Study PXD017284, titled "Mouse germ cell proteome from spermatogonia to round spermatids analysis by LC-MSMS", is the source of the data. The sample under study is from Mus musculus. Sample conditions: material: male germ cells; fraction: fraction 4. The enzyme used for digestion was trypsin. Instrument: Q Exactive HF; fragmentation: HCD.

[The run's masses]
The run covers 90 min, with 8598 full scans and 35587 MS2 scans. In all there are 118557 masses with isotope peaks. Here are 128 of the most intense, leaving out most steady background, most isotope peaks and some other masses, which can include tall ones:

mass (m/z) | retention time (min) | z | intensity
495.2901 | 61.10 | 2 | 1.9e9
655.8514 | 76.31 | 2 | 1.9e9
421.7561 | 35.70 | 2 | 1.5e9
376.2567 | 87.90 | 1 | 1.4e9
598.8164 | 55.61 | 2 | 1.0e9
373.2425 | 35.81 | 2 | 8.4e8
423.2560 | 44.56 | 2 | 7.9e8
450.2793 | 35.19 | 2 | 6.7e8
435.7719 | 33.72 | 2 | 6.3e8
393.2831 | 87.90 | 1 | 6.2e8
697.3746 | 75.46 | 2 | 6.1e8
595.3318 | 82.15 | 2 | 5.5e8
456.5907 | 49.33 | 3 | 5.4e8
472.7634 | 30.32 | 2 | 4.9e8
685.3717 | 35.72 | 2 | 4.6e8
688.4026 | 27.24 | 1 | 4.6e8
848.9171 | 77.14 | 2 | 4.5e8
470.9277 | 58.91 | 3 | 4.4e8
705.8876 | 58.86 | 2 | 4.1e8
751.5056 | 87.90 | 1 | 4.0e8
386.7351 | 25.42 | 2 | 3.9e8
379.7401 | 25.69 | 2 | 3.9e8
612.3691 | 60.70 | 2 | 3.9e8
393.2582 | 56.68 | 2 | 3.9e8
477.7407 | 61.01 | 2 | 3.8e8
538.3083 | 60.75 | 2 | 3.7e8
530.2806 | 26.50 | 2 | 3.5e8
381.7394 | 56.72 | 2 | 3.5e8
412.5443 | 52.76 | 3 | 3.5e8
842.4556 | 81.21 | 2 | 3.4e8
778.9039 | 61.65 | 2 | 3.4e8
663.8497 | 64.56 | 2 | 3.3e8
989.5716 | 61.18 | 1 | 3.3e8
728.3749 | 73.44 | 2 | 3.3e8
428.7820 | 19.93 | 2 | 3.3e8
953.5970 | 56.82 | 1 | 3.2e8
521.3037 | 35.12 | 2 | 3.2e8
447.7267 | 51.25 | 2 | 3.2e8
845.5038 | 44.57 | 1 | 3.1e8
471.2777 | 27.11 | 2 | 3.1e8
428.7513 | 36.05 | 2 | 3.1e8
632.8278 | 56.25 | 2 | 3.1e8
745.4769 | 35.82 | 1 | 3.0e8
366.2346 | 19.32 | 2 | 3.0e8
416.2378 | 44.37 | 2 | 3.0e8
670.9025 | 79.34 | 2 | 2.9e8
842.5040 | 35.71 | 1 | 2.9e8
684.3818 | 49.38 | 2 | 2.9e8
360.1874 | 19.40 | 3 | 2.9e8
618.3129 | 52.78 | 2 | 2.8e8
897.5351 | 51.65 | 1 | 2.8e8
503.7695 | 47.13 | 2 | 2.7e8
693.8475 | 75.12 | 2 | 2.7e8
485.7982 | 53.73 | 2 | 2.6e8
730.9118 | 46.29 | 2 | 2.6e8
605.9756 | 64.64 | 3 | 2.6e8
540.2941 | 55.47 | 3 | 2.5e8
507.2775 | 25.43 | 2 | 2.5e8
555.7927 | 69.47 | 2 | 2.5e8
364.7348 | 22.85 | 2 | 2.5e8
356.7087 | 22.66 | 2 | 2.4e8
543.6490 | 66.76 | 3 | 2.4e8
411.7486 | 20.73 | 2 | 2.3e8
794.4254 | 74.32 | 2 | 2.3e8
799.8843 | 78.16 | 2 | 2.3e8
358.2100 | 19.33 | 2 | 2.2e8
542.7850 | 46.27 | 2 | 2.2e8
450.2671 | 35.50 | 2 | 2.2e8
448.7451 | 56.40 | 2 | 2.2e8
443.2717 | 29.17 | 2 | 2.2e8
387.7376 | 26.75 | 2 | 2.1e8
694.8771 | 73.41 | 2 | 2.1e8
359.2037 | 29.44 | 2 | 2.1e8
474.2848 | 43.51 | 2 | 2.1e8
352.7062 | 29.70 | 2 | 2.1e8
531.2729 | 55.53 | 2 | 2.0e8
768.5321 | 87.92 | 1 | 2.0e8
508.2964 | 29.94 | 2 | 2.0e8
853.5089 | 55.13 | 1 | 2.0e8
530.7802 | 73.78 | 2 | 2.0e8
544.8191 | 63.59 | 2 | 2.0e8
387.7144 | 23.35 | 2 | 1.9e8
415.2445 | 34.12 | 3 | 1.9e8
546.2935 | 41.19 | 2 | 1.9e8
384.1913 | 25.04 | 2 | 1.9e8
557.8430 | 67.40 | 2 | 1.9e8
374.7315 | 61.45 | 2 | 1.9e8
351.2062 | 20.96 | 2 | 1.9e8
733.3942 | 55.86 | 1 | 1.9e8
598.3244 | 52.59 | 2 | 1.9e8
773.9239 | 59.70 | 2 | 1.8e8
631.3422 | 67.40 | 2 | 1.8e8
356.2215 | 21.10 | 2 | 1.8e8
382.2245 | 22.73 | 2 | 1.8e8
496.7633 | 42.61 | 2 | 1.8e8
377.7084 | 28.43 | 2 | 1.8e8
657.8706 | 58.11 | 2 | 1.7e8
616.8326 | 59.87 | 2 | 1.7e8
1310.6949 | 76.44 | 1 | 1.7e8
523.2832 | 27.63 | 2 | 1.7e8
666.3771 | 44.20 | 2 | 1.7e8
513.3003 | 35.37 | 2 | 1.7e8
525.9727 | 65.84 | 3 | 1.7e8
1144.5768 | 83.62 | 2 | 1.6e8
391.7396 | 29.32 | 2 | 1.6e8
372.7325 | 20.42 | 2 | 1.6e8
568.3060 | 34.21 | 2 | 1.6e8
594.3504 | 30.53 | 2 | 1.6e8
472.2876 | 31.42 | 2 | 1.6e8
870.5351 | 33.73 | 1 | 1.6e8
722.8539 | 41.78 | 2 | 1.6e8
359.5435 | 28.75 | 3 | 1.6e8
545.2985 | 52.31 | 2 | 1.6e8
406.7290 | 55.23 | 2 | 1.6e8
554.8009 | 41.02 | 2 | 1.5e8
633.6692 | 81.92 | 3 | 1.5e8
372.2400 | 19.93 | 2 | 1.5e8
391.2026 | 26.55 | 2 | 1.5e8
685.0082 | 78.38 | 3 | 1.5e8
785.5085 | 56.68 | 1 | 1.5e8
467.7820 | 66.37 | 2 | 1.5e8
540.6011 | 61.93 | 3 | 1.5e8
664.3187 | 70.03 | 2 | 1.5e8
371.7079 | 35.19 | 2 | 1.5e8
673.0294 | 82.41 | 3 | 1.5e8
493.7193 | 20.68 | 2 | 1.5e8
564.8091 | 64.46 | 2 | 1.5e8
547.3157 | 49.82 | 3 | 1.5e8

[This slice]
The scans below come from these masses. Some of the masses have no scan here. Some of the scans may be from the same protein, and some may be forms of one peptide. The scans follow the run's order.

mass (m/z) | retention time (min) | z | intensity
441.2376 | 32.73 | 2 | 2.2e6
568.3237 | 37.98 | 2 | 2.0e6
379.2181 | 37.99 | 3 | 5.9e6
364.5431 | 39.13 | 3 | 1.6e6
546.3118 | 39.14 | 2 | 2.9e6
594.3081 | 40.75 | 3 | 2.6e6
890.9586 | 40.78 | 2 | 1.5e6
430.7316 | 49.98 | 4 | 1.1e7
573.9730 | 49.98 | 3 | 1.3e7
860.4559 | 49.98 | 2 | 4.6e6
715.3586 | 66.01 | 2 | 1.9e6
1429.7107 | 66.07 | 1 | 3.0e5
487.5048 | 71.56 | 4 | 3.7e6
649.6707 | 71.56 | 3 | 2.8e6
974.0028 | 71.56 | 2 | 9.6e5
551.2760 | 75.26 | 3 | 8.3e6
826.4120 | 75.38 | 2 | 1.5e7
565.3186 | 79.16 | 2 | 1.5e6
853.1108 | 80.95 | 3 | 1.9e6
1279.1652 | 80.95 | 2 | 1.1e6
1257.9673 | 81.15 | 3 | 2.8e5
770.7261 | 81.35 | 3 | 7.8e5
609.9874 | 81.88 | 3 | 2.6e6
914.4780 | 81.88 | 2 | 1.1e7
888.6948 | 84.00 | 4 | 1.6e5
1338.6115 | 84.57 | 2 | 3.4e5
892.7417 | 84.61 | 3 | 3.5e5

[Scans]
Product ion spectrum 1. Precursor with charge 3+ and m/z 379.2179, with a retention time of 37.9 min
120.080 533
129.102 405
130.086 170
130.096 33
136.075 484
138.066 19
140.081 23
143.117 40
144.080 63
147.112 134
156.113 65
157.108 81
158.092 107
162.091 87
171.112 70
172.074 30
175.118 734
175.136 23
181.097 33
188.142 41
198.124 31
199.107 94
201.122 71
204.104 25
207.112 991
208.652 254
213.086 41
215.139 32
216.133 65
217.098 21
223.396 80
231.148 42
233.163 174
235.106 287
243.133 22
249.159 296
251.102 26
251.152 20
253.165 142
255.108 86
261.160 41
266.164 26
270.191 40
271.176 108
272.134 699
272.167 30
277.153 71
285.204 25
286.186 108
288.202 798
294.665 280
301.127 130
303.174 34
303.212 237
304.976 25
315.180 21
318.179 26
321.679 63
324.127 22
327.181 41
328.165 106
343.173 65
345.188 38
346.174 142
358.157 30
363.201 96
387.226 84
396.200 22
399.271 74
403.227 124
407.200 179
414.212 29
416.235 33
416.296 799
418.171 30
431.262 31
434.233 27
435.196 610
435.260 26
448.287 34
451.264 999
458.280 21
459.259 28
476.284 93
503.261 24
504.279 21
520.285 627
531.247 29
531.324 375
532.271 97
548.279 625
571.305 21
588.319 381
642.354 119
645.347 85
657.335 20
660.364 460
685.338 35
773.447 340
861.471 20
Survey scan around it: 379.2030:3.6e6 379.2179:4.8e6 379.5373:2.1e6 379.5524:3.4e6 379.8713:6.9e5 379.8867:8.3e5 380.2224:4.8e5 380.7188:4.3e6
Suggested sequence: KSFLEDIRK, 0.99
Peak assignments: [(120.080, "imm F"), (129.102, "y1-H2O+"), (130.086, "y1-NH3+"), (147.112, "y1+"), (198.124, "b2-H2O+"), (199.107, "b2-NH3+"), (208.652, "y3++"), (216.133, "b2+"), (266.164, "y4++"), (285.204, "y2-H2O+"), (286.186, "y2-NH3+"), (303.212, "y2+"), (321.679, "y5-H2O++"), (345.188, "b3-H2O+"), (346.174, "b3-NH3+"), (358.157, "LED internal"), (363.201, "b3+"), (387.226, "y6++"), (399.271, "y3-NH3+"), (416.296, "y3+"), (448.287, "a4+"), (459.259, "b4-NH3+"), (476.284, "b4+"), (504.279, "y8++"), (531.324, "y4+"), (642.354, "y5-H2O+"), (660.364, "y5+"), (773.447, "y6+")]

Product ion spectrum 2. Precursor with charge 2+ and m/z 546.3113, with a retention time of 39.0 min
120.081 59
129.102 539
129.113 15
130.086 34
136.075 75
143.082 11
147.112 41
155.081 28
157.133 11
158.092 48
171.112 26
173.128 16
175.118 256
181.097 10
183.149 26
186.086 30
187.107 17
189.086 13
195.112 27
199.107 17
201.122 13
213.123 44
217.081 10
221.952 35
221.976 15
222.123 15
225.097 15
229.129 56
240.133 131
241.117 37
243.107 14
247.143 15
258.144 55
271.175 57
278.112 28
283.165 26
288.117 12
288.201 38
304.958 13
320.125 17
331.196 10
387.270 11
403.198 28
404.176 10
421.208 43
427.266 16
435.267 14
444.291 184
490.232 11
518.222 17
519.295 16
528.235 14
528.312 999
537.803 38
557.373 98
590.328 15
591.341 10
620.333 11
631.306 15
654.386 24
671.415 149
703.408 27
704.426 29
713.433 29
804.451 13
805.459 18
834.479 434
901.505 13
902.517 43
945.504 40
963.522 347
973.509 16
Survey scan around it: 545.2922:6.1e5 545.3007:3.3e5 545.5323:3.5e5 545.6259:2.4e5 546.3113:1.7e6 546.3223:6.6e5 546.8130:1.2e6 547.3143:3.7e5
Suggested sequence: KEYNIGVLR, 0.99
Peak assignments: [(129.113, "imm R"), (136.075, "imm Y"), (158.092, "y1-NH3+"), (171.112, "IG internal"), (175.118, "y1+"), (240.133, "b2-H2O+"), (241.117, "b2-NH3+"), (258.144, "b2+"), (271.175, "y2-NH3+"), (278.112, "YN internal"), (288.201, "y2+"), (387.270, "y3+"), (403.198, "b3-H2O+"), (404.176, "b3-NH3+"), (421.208, "b3+"), (427.266, "y4-NH3+"), (444.291, "y4+"), (518.222, "b4-NH3+"), (537.803, "prec-NH3++"), (557.373, "y5+"), (631.306, "b5-NH3+"), (654.386, "y6-NH3+"), (671.415, "y6+"), (834.479, "y7+"), (945.504, "y8-H2O+"), (963.522, "y8+")]

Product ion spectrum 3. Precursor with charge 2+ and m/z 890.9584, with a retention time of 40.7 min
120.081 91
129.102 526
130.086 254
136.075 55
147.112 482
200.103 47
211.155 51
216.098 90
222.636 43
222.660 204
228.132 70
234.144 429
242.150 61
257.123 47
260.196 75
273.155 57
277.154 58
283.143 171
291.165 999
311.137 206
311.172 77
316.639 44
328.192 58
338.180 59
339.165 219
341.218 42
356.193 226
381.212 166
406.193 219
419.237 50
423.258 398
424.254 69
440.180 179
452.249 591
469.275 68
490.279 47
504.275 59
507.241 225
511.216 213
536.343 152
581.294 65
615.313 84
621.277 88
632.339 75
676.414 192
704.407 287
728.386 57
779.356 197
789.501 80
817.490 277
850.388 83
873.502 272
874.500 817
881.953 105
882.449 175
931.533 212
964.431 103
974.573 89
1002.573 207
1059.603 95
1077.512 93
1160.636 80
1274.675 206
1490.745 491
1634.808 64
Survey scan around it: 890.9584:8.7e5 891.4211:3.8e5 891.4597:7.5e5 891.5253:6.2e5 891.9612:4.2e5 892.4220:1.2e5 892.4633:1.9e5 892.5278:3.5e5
Suggested sequence: RVYATILNAGTNTDGSK, 0.99
Peak assignments: [(129.102, "y1-H2O+"), (130.086, "y1-NH3+"), (136.075, "imm Y"), (147.112, "y1+"), (216.098, "TN internal"), (228.132, "LN internal"), (234.144, "y2+"), (273.155, "y3-H2O+"), (291.165, "y3+"), (341.218, "ILN internal"), (356.193, "LNAG internal"), (406.193, "y4+"), (419.237, "b3+"), (490.279, "b4+"), (507.241, "y5+"), (621.277, "y6+"), (676.414, "a6+"), (704.407, "b6+"), (779.356, "y8+"), (789.501, "a7+"), (817.490, "b7+"), (850.388, "y9+"), (881.953, "prec-H2O++"), (882.449, "prec-NH3++"), (931.533, "b8+"), (964.431, "y10+"), (974.573, "a9+"), (1002.573, "b9+"), (1059.603, "b10+"), (1077.512, "y11+"), (1160.636, "b11+"), (1274.675, "b12+"), (1490.745, "b14+"), (1634.808, "b16+")]

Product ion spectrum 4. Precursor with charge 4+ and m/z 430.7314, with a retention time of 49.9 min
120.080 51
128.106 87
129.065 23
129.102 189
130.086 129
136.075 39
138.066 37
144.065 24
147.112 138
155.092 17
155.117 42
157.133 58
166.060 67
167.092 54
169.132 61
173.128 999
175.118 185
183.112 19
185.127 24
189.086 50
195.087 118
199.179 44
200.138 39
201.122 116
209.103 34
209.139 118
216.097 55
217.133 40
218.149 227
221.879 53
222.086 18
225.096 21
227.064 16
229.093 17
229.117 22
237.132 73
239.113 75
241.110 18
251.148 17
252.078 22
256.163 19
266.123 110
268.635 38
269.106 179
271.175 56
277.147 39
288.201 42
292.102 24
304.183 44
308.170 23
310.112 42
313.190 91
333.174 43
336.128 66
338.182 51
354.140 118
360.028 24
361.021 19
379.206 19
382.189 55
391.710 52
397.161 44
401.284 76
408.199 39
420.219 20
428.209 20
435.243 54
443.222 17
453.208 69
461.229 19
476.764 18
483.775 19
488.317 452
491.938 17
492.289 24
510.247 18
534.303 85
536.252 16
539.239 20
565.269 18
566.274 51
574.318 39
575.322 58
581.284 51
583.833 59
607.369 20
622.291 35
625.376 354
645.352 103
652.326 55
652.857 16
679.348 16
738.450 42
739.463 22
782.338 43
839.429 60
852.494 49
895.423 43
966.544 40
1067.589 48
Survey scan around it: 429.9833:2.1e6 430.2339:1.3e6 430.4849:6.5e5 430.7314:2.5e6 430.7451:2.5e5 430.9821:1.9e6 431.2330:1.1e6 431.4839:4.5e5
Suggested sequence: SLDTHVTNNLHSIIR, 0.99
Peak assignments: [(173.128, "a2+"), (175.118, "y1+"), (183.112, "b2-H2O+"), (201.122, "b2+"), (209.139, "HV-CO internal"), (216.097, "TN internal"), (225.096, "HS internal"), (229.093, "NN internal"), (229.117, "LD internal"), (237.132, "HV internal"), (239.113, "TH internal"), (251.148, "LH internal"), (271.175, "y2-NH3+"), (288.201, "y2+"), (304.183, "y5-H2O++"), (313.190, "y5++"), (336.128, "DTH-H2O internal"), (338.182, "THV internal"), (354.140, "DTH internal"), (401.284, "y3+"), (435.243, "y11+++"), (443.222, "TNNL internal"), (453.208, "DTHV internal"), (483.775, "y8++"), (488.317, "y4+"), (534.303, "y9++"), (575.322, "y10-NH3++"), (583.833, "y10++"), (607.369, "y5-H2O+"), (625.376, "y5+"), (738.450, "y6+"), (852.494, "y7+"), (966.544, "y8+"), (1067.589, "y9+")]

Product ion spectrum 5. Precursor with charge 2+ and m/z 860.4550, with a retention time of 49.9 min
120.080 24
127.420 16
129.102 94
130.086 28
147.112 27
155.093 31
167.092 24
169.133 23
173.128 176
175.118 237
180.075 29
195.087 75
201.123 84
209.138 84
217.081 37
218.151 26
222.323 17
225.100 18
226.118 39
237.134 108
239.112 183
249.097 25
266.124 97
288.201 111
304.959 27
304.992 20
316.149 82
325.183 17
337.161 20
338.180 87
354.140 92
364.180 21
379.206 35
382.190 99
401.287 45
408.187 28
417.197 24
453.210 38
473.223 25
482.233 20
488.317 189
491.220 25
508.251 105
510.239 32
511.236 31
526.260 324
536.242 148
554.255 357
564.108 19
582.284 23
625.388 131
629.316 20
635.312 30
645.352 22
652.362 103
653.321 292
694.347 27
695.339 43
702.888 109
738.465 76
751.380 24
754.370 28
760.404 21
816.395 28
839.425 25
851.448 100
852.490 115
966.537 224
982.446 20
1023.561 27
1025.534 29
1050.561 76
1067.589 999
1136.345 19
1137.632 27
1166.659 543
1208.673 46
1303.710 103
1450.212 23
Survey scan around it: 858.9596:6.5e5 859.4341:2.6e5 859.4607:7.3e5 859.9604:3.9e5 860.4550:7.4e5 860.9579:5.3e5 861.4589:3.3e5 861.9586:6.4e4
The same neutral mass as scan 4, at another charge and at about the same time. Recurring here: that scan's y1+, y2+, y3+, y4+, y6+, y7+, y8+ and y9+.
Suggested sequence: SLDTHVTNNLHSIIR, 0.99
Peak assignments: [(173.128, "a2+"), (175.118, "y1+"), (201.123, "b2+"), (209.138, "HV-CO internal"), (217.081, "DT internal"), (237.134, "HV internal"), (239.112, "TH internal"), (288.201, "y2+"), (316.149, "b3+"), (338.180, "THV internal"), (354.140, "DTH internal"), (401.287, "y3+"), (417.197, "b4+"), (453.210, "DTHV internal"), (488.317, "y4+"), (526.260, "a5+"), (536.242, "b5-H2O+"), (554.255, "b5+"), (635.312, "b6-H2O+"), (652.362, "y11++"), (653.321, "b6+"), (702.888, "y12++"), (738.465, "y6+"), (754.370, "b7+"), (760.404, "y13++"), (851.448, "prec-H2O++"), (852.490, "y7+"), (966.537, "y8+"), (982.446, "b9+"), (1050.561, "y9-NH3+"), (1067.589, "y9+"), (1166.659, "y10+"), (1303.710, "y11+")]

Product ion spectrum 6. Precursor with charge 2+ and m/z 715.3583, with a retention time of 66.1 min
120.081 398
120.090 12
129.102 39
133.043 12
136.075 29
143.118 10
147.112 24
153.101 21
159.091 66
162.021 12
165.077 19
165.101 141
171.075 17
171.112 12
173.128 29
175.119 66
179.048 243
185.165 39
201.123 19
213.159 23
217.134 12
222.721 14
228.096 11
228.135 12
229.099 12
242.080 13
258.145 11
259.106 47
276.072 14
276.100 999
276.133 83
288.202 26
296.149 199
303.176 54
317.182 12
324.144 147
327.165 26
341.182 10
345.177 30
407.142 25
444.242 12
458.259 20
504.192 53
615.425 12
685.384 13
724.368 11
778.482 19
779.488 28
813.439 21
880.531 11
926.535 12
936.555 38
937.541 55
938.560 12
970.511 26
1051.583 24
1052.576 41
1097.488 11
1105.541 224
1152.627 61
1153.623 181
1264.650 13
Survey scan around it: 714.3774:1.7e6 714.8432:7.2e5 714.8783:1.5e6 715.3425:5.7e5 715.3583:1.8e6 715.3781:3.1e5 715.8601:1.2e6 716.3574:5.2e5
Suggested sequence: VISTGVQAGIPMPC(cam), 0.99
Peak assignments: [(133.043, "imm C(cam)"), (179.048, "y1+"), (185.165, "a2+"), (213.159, "b2+"), (258.145, "TGV internal"), (276.100, "y2+"), (345.177, "STGV internal"), (407.142, "y3+"), (458.259, "b5+"), (504.192, "y4+"), (685.384, "b7+"), (813.439, "b9+"), (926.535, "b10+")]

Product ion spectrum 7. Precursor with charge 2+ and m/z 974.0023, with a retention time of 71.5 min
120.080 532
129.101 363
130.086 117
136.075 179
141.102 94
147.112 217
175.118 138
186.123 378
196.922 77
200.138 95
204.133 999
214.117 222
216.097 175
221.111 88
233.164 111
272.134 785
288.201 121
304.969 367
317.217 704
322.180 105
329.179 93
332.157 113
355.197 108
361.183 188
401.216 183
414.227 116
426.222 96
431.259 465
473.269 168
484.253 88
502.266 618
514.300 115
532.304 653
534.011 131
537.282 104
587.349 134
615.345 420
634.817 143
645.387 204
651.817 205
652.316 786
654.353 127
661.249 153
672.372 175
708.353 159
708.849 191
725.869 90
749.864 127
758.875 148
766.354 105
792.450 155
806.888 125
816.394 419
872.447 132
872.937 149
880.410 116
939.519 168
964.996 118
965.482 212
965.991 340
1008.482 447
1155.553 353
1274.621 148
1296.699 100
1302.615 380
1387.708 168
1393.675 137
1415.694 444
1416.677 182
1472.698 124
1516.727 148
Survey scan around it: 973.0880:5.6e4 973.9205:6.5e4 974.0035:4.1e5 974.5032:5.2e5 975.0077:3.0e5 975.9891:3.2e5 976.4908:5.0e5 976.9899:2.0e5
Suggested sequence: RDHKDNLEFFLTNLGK, 0.99
Peak assignments: [(120.080, "imm F"), (129.101, "y1-H2O+"), (130.086, "y1-NH3+"), (147.112, "y1+"), (186.123, "y2-H2O+"), (204.133, "y2+"), (216.097, "TN internal"), (272.134, "b2+"), (317.217, "y3+"), (329.179, "LTN internal"), (414.227, "y4-NH3+"), (431.259, "y4+"), (514.300, "y5-H2O+"), (532.304, "y5+"), (537.282, "b4+"), (645.387, "y6+"), (651.817, "b10++"), (652.316, "b5+"), (708.353, "b11++"), (708.849, "b11++ isotope"), (749.864, "b12-H2O++"), (758.875, "b12++"), (766.354, "b6+"), (792.450, "y7+"), (806.888, "b13-H2O++"), (872.447, "b14++"), (939.519, "y8+"), (964.996, "prec-H2O++"), (965.482, "prec-NH3++"), (965.991, "prec-NH3++ isotope"), (1008.482, "b8+"), (1155.553, "b9+"), (1274.621, "a10+"), (1302.615, "b10+"), (1387.708, "a11+"), (1393.675, "y12-NH3+"), (1415.694, "b11+"), (1516.727, "b12+")]

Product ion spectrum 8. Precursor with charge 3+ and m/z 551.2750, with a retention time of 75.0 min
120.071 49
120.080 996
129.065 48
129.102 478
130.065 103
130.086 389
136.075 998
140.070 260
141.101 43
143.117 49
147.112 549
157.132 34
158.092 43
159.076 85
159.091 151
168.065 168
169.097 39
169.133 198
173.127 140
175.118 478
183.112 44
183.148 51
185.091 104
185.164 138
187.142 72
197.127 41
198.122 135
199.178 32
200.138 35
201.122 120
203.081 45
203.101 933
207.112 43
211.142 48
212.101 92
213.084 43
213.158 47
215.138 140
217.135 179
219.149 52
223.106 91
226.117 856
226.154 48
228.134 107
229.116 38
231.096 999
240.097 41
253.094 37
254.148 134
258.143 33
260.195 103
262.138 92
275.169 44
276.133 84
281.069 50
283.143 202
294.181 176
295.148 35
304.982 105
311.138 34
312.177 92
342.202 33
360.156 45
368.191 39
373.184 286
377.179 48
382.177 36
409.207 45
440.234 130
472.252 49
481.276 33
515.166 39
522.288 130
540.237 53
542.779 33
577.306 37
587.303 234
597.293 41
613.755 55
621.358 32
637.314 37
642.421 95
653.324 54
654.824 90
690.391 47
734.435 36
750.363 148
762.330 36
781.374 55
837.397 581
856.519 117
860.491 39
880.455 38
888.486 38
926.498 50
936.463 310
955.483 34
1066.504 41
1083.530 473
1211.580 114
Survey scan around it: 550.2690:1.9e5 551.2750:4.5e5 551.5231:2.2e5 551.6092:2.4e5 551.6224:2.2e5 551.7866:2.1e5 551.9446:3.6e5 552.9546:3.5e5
Suggested sequence: TELPQFVSYFQHR, 0.99
Peak assignments: [(120.080, "imm F"), (136.075, "imm Y"), (158.092, "y1-NH3+"), (175.118, "y1+"), (183.148, "LP-CO internal"), (198.122, "PQ-CO internal"), (203.101, "a2+"), (211.142, "LP internal"), (213.084, "b2-H2O+"), (226.117, "PQ internal"), (231.096, "b2+"), (276.133, "QF internal"), (283.143, "YF-CO internal"), (295.148, "y2-NH3+"), (311.138, "YF internal"), (312.177, "y2+"), (373.184, "PQF internal"), (440.234, "y3+"), (472.252, "PQFV internal"), (587.303, "y4+"), (597.293, "y9-H2O++"), (654.824, "y10++"), (750.363, "y5+"), (837.397, "y6+"), (936.463, "y7+"), (1066.504, "y8-NH3+"), (1083.530, "y8+"), (1211.580, "y9+")]

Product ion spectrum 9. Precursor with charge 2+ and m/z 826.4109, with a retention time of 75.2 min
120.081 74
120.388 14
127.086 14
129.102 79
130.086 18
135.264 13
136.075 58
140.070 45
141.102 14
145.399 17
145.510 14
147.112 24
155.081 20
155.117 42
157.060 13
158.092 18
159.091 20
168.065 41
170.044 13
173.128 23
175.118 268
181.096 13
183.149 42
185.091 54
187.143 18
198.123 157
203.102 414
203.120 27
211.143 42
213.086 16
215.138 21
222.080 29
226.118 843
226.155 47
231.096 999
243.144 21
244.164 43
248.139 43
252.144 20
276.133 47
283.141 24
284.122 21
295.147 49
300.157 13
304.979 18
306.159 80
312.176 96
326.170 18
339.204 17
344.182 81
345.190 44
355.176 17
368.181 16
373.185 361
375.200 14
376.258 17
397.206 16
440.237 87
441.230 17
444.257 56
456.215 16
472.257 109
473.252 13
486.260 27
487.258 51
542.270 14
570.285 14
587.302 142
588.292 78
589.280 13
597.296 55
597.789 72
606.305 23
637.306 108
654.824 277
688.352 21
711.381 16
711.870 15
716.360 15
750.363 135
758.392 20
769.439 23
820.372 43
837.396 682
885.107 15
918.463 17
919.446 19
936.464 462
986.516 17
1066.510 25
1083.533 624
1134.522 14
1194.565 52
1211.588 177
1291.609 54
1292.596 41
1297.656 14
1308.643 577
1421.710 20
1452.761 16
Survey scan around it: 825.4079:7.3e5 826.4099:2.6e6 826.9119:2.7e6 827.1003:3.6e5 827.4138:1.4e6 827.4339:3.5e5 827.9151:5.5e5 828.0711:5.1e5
The same neutral mass as scan 8, at another charge and at about the same time. Recurring here: that scan's y3+, y4+, y5+, y6+, y7+, y8+, y9+ and y10++.
Suggested sequence: TELPQFVSYFQHR, 0.99
Peak assignments: [(120.081, "imm F"), (136.075, "imm Y"), (158.092, "y1-NH3+"), (175.118, "y1+"), (183.149, "LP-CO internal"), (198.123, "PQ-CO internal"), (203.102, "a2+"), (211.143, "LP internal"), (213.086, "b2-H2O+"), (226.118, "PQ internal"), (231.096, "b2+"), (248.139, "QF-CO internal"), (276.133, "QF internal"), (295.147, "y2-NH3+"), (312.176, "y2+"), (326.170, "b3-H2O+"), (339.204, "LPQ internal"), (344.182, "b3+"), (373.185, "PQF internal"), (375.200, "QFV internal"), (440.237, "y3+"), (441.230, "b4+"), (472.257, "PQFV internal"), (542.270, "y8++"), (587.302, "y4+"), (597.296, "y9-H2O++"), (597.789, "y9-NH3++"), (606.305, "y9++"), (654.824, "y10++"), (716.360, "b6+"), (750.363, "y5+"), (820.372, "y6-NH3+"), (837.396, "y6+"), (918.463, "y7-H2O+"), (919.446, "y7-NH3+"), (936.464, "y7+"), (1066.510, "y8-NH3+"), (1083.533, "y8+"), (1211.588, "y9+"), (1291.609, "y10-NH3+"), (1308.643, "y10+")]

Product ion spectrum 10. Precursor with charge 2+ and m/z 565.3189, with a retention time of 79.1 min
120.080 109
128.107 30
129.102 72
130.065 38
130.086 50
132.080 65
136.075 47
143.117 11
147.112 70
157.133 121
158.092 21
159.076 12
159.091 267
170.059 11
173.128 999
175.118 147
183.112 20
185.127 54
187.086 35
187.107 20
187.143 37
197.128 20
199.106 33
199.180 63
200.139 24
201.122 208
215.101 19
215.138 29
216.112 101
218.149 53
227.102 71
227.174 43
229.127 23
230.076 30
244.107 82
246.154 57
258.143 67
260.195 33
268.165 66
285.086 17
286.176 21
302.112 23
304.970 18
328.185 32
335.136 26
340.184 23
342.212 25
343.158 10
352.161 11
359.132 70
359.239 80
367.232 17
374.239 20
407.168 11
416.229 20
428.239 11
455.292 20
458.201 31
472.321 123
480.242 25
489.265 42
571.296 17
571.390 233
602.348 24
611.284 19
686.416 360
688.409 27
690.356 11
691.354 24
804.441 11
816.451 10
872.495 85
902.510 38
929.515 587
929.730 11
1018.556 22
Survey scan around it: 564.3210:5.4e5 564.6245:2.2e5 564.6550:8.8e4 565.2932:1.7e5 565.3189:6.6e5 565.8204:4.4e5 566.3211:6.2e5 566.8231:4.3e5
Suggested sequence: SLGWDVLLAR, 0.99
Peak assignments: [(157.133, "LA-CO internal"), (158.092, "y1-NH3+"), (159.091, "imm W"), (173.128, "a2+"), (175.118, "y1+"), (183.112, "b2-H2O+"), (185.127, "LA internal"), (187.107, "DV-CO internal"), (199.180, "LL-CO internal"), (201.122, "b2+"), (215.101, "DV internal"), (216.112, "GW-CO internal"), (227.174, "LL internal"), (229.127, "y2-NH3+"), (244.107, "GW internal"), (246.154, "y2+"), (258.143, "b3+"), (302.112, "WD internal"), (328.185, "DVL internal"), (342.212, "y3-NH3+"), (359.132, "GWD internal"), (359.239, "y3+"), (428.239, "y7-NH3++"), (455.292, "y4-NH3+"), (458.201, "GWDV internal"), (472.321, "y4+"), (571.390, "y5+"), (686.416, "y6+"), (872.495, "y7+"), (929.515, "y8+")]

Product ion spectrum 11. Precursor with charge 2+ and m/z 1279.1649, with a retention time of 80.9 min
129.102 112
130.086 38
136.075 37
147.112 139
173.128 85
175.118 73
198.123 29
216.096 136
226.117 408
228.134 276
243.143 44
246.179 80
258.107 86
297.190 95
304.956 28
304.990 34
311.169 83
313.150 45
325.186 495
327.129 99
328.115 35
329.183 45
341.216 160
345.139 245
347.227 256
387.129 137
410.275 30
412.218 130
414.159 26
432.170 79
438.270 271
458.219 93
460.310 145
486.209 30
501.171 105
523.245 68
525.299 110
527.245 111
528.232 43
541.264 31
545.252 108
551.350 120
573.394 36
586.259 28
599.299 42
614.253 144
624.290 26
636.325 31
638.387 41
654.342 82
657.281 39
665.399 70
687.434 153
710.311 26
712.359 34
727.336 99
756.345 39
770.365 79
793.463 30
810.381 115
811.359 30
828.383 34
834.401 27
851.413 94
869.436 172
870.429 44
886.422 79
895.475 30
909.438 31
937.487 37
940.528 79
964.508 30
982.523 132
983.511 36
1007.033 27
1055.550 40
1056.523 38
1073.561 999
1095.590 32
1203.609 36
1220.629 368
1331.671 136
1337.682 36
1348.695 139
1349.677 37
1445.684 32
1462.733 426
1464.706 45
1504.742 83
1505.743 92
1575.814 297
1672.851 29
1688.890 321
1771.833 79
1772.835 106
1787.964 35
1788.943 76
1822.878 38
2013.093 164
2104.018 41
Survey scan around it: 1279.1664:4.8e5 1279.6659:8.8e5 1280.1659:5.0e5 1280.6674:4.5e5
Suggested sequence: LSQESPQVLLNQFPC(cam)ENLLTVK, 0.99
Peak assignments: [(129.102, "y1-H2O+"), (130.086, "y1-NH3+"), (147.112, "y1+"), (173.128, "a2+"), (198.123, "PQ-CO internal"), (216.096, "SQ internal"), (226.117, "PQ internal"), (228.134, "QV internal"), (246.179, "y2+"), (258.107, "QE internal"), (311.169, "b3-H2O+"), (313.150, "SPQ internal"), (325.186, "PQV internal"), (327.129, "SQE-H2O internal"), (329.183, "b3+"), (341.216, "QVL internal"), (345.139, "SQE internal"), (347.227, "y3+"), (387.129, "PC(cam)E internal"), (412.218, "SPQV internal"), (432.170, "SQES internal"), (438.270, "PQVL internal"), (458.219, "b4+"), (460.310, "y4+"), (501.171, "PC(cam)EN internal"), (527.245, "b5-H2O+"), (528.232, "b5-NH3+"), (545.252, "b5+"), (551.350, "PQVLL internal"), (573.394, "y5+"), (614.253, "PC(cam)ENL internal"), (624.290, "b6-H2O+"), (665.399, "PQVLLN internal"), (687.434, "y6+"), (727.336, "PC(cam)ENLL internal"), (770.365, "b7+"), (851.413, "b8-H2O+"), (869.436, "b8+"), (964.508, "b9-H2O+"), (982.523, "b9+"), (1007.033, "y17++"), (1055.550, "y9-H2O+"), (1056.523, "y9-NH3+"), (1073.561, "y9+"), (1095.590, "b10+"), (1203.609, "y10-NH3+"), (1220.629, "y10+"), (1331.671, "y11-NH3+"), (1337.682, "b12+"), (1348.695, "y11+"), (1445.684, "y12-NH3+"), (1462.733, "y12+"), (1575.814, "y13+"), (1688.890, "y14+"), (1787.964, "y15+"), (2013.093, "y17+")]

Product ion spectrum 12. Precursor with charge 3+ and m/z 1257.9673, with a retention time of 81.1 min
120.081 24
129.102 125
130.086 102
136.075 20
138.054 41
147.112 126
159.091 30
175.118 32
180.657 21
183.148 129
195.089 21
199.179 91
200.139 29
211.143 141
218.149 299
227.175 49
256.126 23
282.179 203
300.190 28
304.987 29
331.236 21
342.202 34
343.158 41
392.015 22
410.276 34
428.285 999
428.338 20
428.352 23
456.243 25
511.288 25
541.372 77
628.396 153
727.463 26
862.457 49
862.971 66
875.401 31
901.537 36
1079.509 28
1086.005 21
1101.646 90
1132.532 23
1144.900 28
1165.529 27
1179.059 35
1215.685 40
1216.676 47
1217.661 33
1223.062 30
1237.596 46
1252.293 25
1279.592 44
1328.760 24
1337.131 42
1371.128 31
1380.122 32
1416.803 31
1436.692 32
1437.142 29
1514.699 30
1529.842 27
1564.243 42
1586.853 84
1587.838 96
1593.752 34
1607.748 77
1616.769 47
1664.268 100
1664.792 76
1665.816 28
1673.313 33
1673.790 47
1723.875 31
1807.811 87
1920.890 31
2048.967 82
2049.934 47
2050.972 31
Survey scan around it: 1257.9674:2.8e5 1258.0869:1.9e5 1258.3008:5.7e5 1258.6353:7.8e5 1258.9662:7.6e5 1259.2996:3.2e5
Suggested sequence: LLDNMAEFFRPTEQDLQHGNSINSLSSVSLPLAK, 0.99
Peak assignments: [(120.081, "imm F"), (129.102, "y1-H2O+"), (130.086, "y1-NH3+"), (147.112, "y1+"), (183.148, "LP-CO internal"), (195.089, "HG internal"), (199.179, "a2+"), (200.139, "y2-H2O+"), (211.143, "LP internal"), (218.149, "y2+"), (227.175, "b2+"), (282.179, "PLA internal"), (300.190, "VSL internal"), (331.236, "y3+"), (342.202, "b3+"), (343.158, "LDN internal"), (410.276, "y4-H2O+"), (428.285, "y4+"), (456.243, "b4+"), (541.372, "y5+"), (628.396, "y6+"), (727.463, "y7+"), (862.457, "y17++"), (901.537, "y9+"), (1101.646, "y11+"), (1179.059, "b20++"), (1215.685, "y12+"), (1237.596, "b10+"), (1252.293, "prec-NH3+++"), (1328.760, "y13+"), (1371.128, "b24-NH3++"), (1514.699, "b27-NH3++"), (1529.842, "y15+"), (1564.243, "b28-NH3++"), (1586.853, "y16+"), (1607.748, "b29-NH3++"), (1664.268, "b30-NH3++"), (1807.811, "b15+"), (1920.890, "b16+"), (2048.967, "b17+")]

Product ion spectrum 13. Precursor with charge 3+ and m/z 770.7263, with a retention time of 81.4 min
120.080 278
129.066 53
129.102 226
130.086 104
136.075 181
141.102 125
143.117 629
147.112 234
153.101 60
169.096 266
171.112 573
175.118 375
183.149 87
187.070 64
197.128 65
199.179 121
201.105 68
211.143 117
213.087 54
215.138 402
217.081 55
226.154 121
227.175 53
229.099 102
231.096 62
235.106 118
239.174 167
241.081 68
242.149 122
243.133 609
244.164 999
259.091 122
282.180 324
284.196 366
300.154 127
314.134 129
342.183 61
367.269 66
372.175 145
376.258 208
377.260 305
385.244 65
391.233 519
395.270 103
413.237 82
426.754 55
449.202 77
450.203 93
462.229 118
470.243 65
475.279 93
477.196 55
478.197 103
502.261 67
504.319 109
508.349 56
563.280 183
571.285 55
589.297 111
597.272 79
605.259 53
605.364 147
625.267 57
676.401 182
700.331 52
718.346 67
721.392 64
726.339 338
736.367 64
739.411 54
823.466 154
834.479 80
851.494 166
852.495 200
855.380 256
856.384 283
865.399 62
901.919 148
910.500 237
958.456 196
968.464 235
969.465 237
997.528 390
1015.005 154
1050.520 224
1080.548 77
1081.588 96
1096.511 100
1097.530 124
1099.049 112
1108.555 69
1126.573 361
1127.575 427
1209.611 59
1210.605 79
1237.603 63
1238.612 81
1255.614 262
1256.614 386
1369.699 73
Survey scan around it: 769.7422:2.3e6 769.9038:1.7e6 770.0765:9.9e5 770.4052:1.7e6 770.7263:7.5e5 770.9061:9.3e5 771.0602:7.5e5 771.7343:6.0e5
Suggested sequence: no reliable match

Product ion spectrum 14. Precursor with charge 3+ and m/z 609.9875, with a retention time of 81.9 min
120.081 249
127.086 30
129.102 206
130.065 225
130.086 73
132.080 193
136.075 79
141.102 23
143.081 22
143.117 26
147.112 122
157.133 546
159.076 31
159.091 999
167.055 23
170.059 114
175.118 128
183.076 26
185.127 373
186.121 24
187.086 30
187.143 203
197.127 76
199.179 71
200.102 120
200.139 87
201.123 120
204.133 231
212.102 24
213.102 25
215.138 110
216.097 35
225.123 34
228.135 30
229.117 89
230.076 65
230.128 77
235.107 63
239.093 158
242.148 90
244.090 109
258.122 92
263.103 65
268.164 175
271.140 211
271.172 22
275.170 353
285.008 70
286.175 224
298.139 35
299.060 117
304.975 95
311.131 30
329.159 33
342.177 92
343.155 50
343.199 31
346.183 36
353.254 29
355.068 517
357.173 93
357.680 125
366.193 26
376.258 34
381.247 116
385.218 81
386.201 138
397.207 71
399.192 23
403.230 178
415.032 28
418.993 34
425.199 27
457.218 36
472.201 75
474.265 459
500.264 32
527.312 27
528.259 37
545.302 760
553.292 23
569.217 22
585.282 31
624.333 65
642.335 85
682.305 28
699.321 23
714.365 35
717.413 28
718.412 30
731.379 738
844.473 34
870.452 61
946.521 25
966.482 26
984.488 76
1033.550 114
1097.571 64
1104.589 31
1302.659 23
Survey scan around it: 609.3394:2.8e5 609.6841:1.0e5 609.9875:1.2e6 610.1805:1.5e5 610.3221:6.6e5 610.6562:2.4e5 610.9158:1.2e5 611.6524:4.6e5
Suggested sequence: ALTLQDLDNIWAAQAGK, 0.99
Peak assignments: [(129.102, "y1-H2O+"), (130.086, "y1-NH3+"), (143.081, "AA internal"), (147.112, "y1+"), (157.133, "a2+"), (159.091, "imm W"), (185.127, "b2+"), (186.121, "y2-H2O+"), (187.143, "LT-CO internal"), (197.127, "LT-H2O internal"), (200.102, "AQ internal"), (200.139, "NI-CO internal"), (201.123, "DL-CO internal"), (204.133, "y2+"), (215.138, "LT internal"), (216.097, "QD-CO internal"), (228.135, "NI internal"), (229.117, "DL internal"), (230.076, "DN internal"), (230.128, "WA-CO internal"), (242.148, "LQ internal"), (244.090, "QD internal"), (258.122, "WA internal"), (268.164, "b3-H2O+"), (271.140, "AAQ internal"), (275.170, "y3+"), (286.175, "b3+"), (329.159, "WAA internal"), (342.177, "AAQA internal"), (357.173, "LQD internal"), (357.680, "y7-NH3++"), (366.193, "y7++"), (381.247, "b4-H2O+"), (385.218, "y4-H2O+"), (386.201, "y4-NH3+"), (403.230, "y4+"), (457.218, "WAAQ internal"), (472.201, "QDLD internal"), (474.265, "y5+"), (527.312, "b5+"), (528.259, "y10-H2O++"), (545.302, "y6+"), (624.333, "b6-H2O+"), (642.335, "b6+"), (731.379, "y7+"), (844.473, "y8+"), (870.452, "b8+"), (966.482, "b9-H2O+"), (984.488, "b9+"), (1097.571, "b10+")]

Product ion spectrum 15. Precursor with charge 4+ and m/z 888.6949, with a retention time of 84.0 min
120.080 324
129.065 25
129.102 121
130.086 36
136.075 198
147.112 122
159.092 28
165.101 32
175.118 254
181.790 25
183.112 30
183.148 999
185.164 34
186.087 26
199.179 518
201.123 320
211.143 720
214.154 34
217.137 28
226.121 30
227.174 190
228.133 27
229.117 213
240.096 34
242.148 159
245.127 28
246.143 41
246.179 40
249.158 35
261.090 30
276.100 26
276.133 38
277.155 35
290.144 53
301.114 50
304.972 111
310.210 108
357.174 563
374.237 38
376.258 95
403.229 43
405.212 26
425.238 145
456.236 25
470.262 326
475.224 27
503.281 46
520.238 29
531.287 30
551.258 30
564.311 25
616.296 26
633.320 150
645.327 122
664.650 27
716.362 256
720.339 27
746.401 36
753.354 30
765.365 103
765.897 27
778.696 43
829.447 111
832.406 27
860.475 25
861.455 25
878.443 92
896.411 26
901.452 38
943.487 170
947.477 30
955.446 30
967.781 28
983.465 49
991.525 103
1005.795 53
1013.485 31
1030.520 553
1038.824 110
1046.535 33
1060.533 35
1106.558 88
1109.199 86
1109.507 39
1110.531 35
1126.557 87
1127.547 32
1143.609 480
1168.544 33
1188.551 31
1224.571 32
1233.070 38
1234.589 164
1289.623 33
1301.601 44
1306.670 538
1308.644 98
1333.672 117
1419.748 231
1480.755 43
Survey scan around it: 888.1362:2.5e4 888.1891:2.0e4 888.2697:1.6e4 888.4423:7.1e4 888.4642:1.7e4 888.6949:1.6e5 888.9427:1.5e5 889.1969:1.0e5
Suggested sequence: IIPIVN(deam)GQIHSVC(cam)SETPSHFVQDLLMMEQVK with an M+1 precursor, 0.85
Peak assignments: [(120.080, "imm F"), (129.102, "y1-H2O+"), (130.086, "y1-NH3+"), (147.112, "y1+"), (199.179, "a2+"), (227.174, "b2+"), (246.179, "y2+"), (374.237, "y3+"), (503.281, "y4+"), (765.365, "y6+"), (878.443, "y7+"), (901.452, "y15++"), (991.525, "y8+"), (1005.795, "y26+++"), (1038.824, "y27+++"), (1106.558, "y9+"), (1224.571, "y21-NH3++"), (1233.070, "y21++"), (1301.601, "y22++"), (1333.672, "y11+"), (1480.755, "y12+")]

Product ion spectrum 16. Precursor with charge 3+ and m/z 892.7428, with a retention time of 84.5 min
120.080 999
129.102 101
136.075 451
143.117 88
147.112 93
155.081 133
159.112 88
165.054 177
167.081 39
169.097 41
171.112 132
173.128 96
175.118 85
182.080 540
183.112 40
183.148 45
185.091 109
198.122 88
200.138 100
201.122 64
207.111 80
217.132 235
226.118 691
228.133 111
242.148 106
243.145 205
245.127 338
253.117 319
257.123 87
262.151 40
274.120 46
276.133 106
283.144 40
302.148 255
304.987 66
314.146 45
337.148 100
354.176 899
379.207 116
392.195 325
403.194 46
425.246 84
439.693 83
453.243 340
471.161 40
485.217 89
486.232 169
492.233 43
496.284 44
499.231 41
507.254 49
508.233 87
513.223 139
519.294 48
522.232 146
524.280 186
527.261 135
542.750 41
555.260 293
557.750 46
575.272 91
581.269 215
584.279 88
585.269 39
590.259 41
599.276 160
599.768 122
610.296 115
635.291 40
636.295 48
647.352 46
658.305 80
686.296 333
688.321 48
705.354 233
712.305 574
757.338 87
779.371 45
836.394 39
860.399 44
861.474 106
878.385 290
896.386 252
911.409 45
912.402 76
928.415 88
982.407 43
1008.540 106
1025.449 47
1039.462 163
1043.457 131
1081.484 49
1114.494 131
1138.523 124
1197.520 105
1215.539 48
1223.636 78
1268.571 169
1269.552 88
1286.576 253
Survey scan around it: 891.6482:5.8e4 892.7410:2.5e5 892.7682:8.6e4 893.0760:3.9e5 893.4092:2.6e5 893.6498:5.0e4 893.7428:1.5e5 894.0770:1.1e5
Suggested sequence: IQHSDMPSFATAPFFYMPQQVAY, 0.99
Peak assignments: [(120.080, "imm F"), (136.075, "imm Y"), (143.117, "VA-CO internal"), (167.081, "PS-H2O internal"), (169.097, "AP internal"), (171.112, "VA internal"), (182.080, "y1+"), (185.091, "PS internal"), (198.122, "PQ-CO internal"), (200.138, "QV-CO internal"), (217.132, "PF-CO internal"), (226.118, "PQ internal"), (228.133, "QV internal"), (242.148, "b2+"), (245.127, "PF internal"), (253.117, "y2+"), (257.123, "QQ internal"), (354.176, "PQQ internal"), (379.207, "b3+"), (392.195, "PFF internal"), (403.194, "PSFA internal"), (439.693, "b8-H2O++"), (453.243, "PQQV internal"), (471.161, "HSDM internal"), (485.217, "MPQQ internal"), (513.223, "b9-H2O++"), (522.232, "b9++"), (524.280, "PQQVA internal"), (555.260, "PFFY internal"), (557.750, "b10++"), (581.269, "b5+"), (686.296, "PFFYM internal"), (688.321, "y6-NH3+"), (705.354, "y6+"), (712.305, "b6+"), (757.338, "b14-NH3++"), (836.394, "y7+"), (878.385, "b8-H2O+"), (896.386, "b8+"), (912.402, "b16-NH3++"), (1025.449, "b9-H2O+"), (1043.457, "b9+"), (1114.494, "b10+"), (1197.520, "b11-H2O+"), (1215.539, "b11+"), (1268.571, "b12-H2O+"), (1269.552, "b12-NH3+"), (1286.576, "b12+")]

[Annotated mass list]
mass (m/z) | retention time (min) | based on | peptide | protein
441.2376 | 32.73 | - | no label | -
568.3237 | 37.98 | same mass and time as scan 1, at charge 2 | KSFLEDIRK | Pgd
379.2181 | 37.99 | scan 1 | KSFLEDIRK | Pgd
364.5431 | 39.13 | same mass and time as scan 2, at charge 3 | KEYNIGVLR | Usp9x
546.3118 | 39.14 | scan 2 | KEYNIGVLR | Usp9x
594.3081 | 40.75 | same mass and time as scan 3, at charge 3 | RVYATILNAGTNTDGSK | Fasn
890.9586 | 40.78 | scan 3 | RVYATILNAGTNTDGSK | Fasn
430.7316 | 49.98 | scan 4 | SLDTHVTNNLHSIIR | Ttll12
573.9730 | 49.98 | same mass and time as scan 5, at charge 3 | SLDTHVTNNLHSIIR | Ttll12
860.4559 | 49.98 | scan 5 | SLDTHVTNNLHSIIR | Ttll12
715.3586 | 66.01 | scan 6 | VISTGVQAGIPMPC(cam) | Pgd
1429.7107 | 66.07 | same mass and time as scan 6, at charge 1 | VISTGVQAGIPMPC(cam) | Pgd
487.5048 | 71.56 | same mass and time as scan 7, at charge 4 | RDHKDNLEFFLTNLGK | Fasn
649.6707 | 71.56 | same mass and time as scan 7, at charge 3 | RDHKDNLEFFLTNLGK | Fasn
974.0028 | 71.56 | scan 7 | RDHKDNLEFFLTNLGK | Fasn
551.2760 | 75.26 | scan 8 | TELPQFVSYFQHR | Ttll12
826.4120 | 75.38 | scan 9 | TELPQFVSYFQHR | Ttll12
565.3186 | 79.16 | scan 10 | SLGWDVLLAR | Pkn1
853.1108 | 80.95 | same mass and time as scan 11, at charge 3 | LSQESPQVLLNQFPC(cam)ENLLTVK | Ttll12
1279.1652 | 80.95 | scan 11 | LSQESPQVLLNQFPC(cam)ENLLTVK | Ttll12
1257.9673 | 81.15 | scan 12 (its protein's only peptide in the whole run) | LLDNMAEFFRPTEQDLQHGNSINSLSSVSLPLAK | Pex3 (rests on one peptide)
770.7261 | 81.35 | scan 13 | no label | -
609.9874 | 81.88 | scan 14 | ALTLQDLDNIWAAQAGK | Usp9x
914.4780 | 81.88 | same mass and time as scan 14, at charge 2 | ALTLQDLDNIWAAQAGK | Usp9x
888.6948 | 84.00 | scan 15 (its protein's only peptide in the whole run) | IIPIVN(deam)GQIHSVC(cam)SETPSHFVQDLLMMEQVK with an M+1 precursor | Pex3 (rests on one peptide)
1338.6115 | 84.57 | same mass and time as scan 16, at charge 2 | IQHSDMPSFATAPFFYMPQQVAY | Ttll12
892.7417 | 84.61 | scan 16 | IQHSDMPSFATAPFFYMPQQVAY | Ttll12

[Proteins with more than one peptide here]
- Scans 1 and 6: 2 peptides of 6-phosphogluconate dehydrogenase, decarboxylating (Pgd, Q9DCD0). These scans cover residues 317-325 and 409-422 of its 483 residues.
- Scans 2 and 14: 2 peptides of Ubiquitin carboxyl-terminal hydrolase 9X (Usp9x, P70398). These scans cover residues 425-441 and 1637-1645 of its 2559 residues.
- Scans 3 and 7: 2 peptides of Fatty acid synthase (Fasn, P19096). These scans cover residues 241-257 and 787-802 of its 2504 residues.
- Scans 4, 5, 8, 9, 11 and 16: 4 peptides of Tubulin--tyrosine ligase-like protein 12 (Ttll12, Q3UDE2). These scans cover residues 196-218, 342-363, 390-402 and 421-435 of its 639 residues.
- Scans 12 and 15: 2 peptides of Peroxisomal biogenesis factor 3 (Pex3, Q9QXY9). These scans cover residues 290-354 of its 372 residues.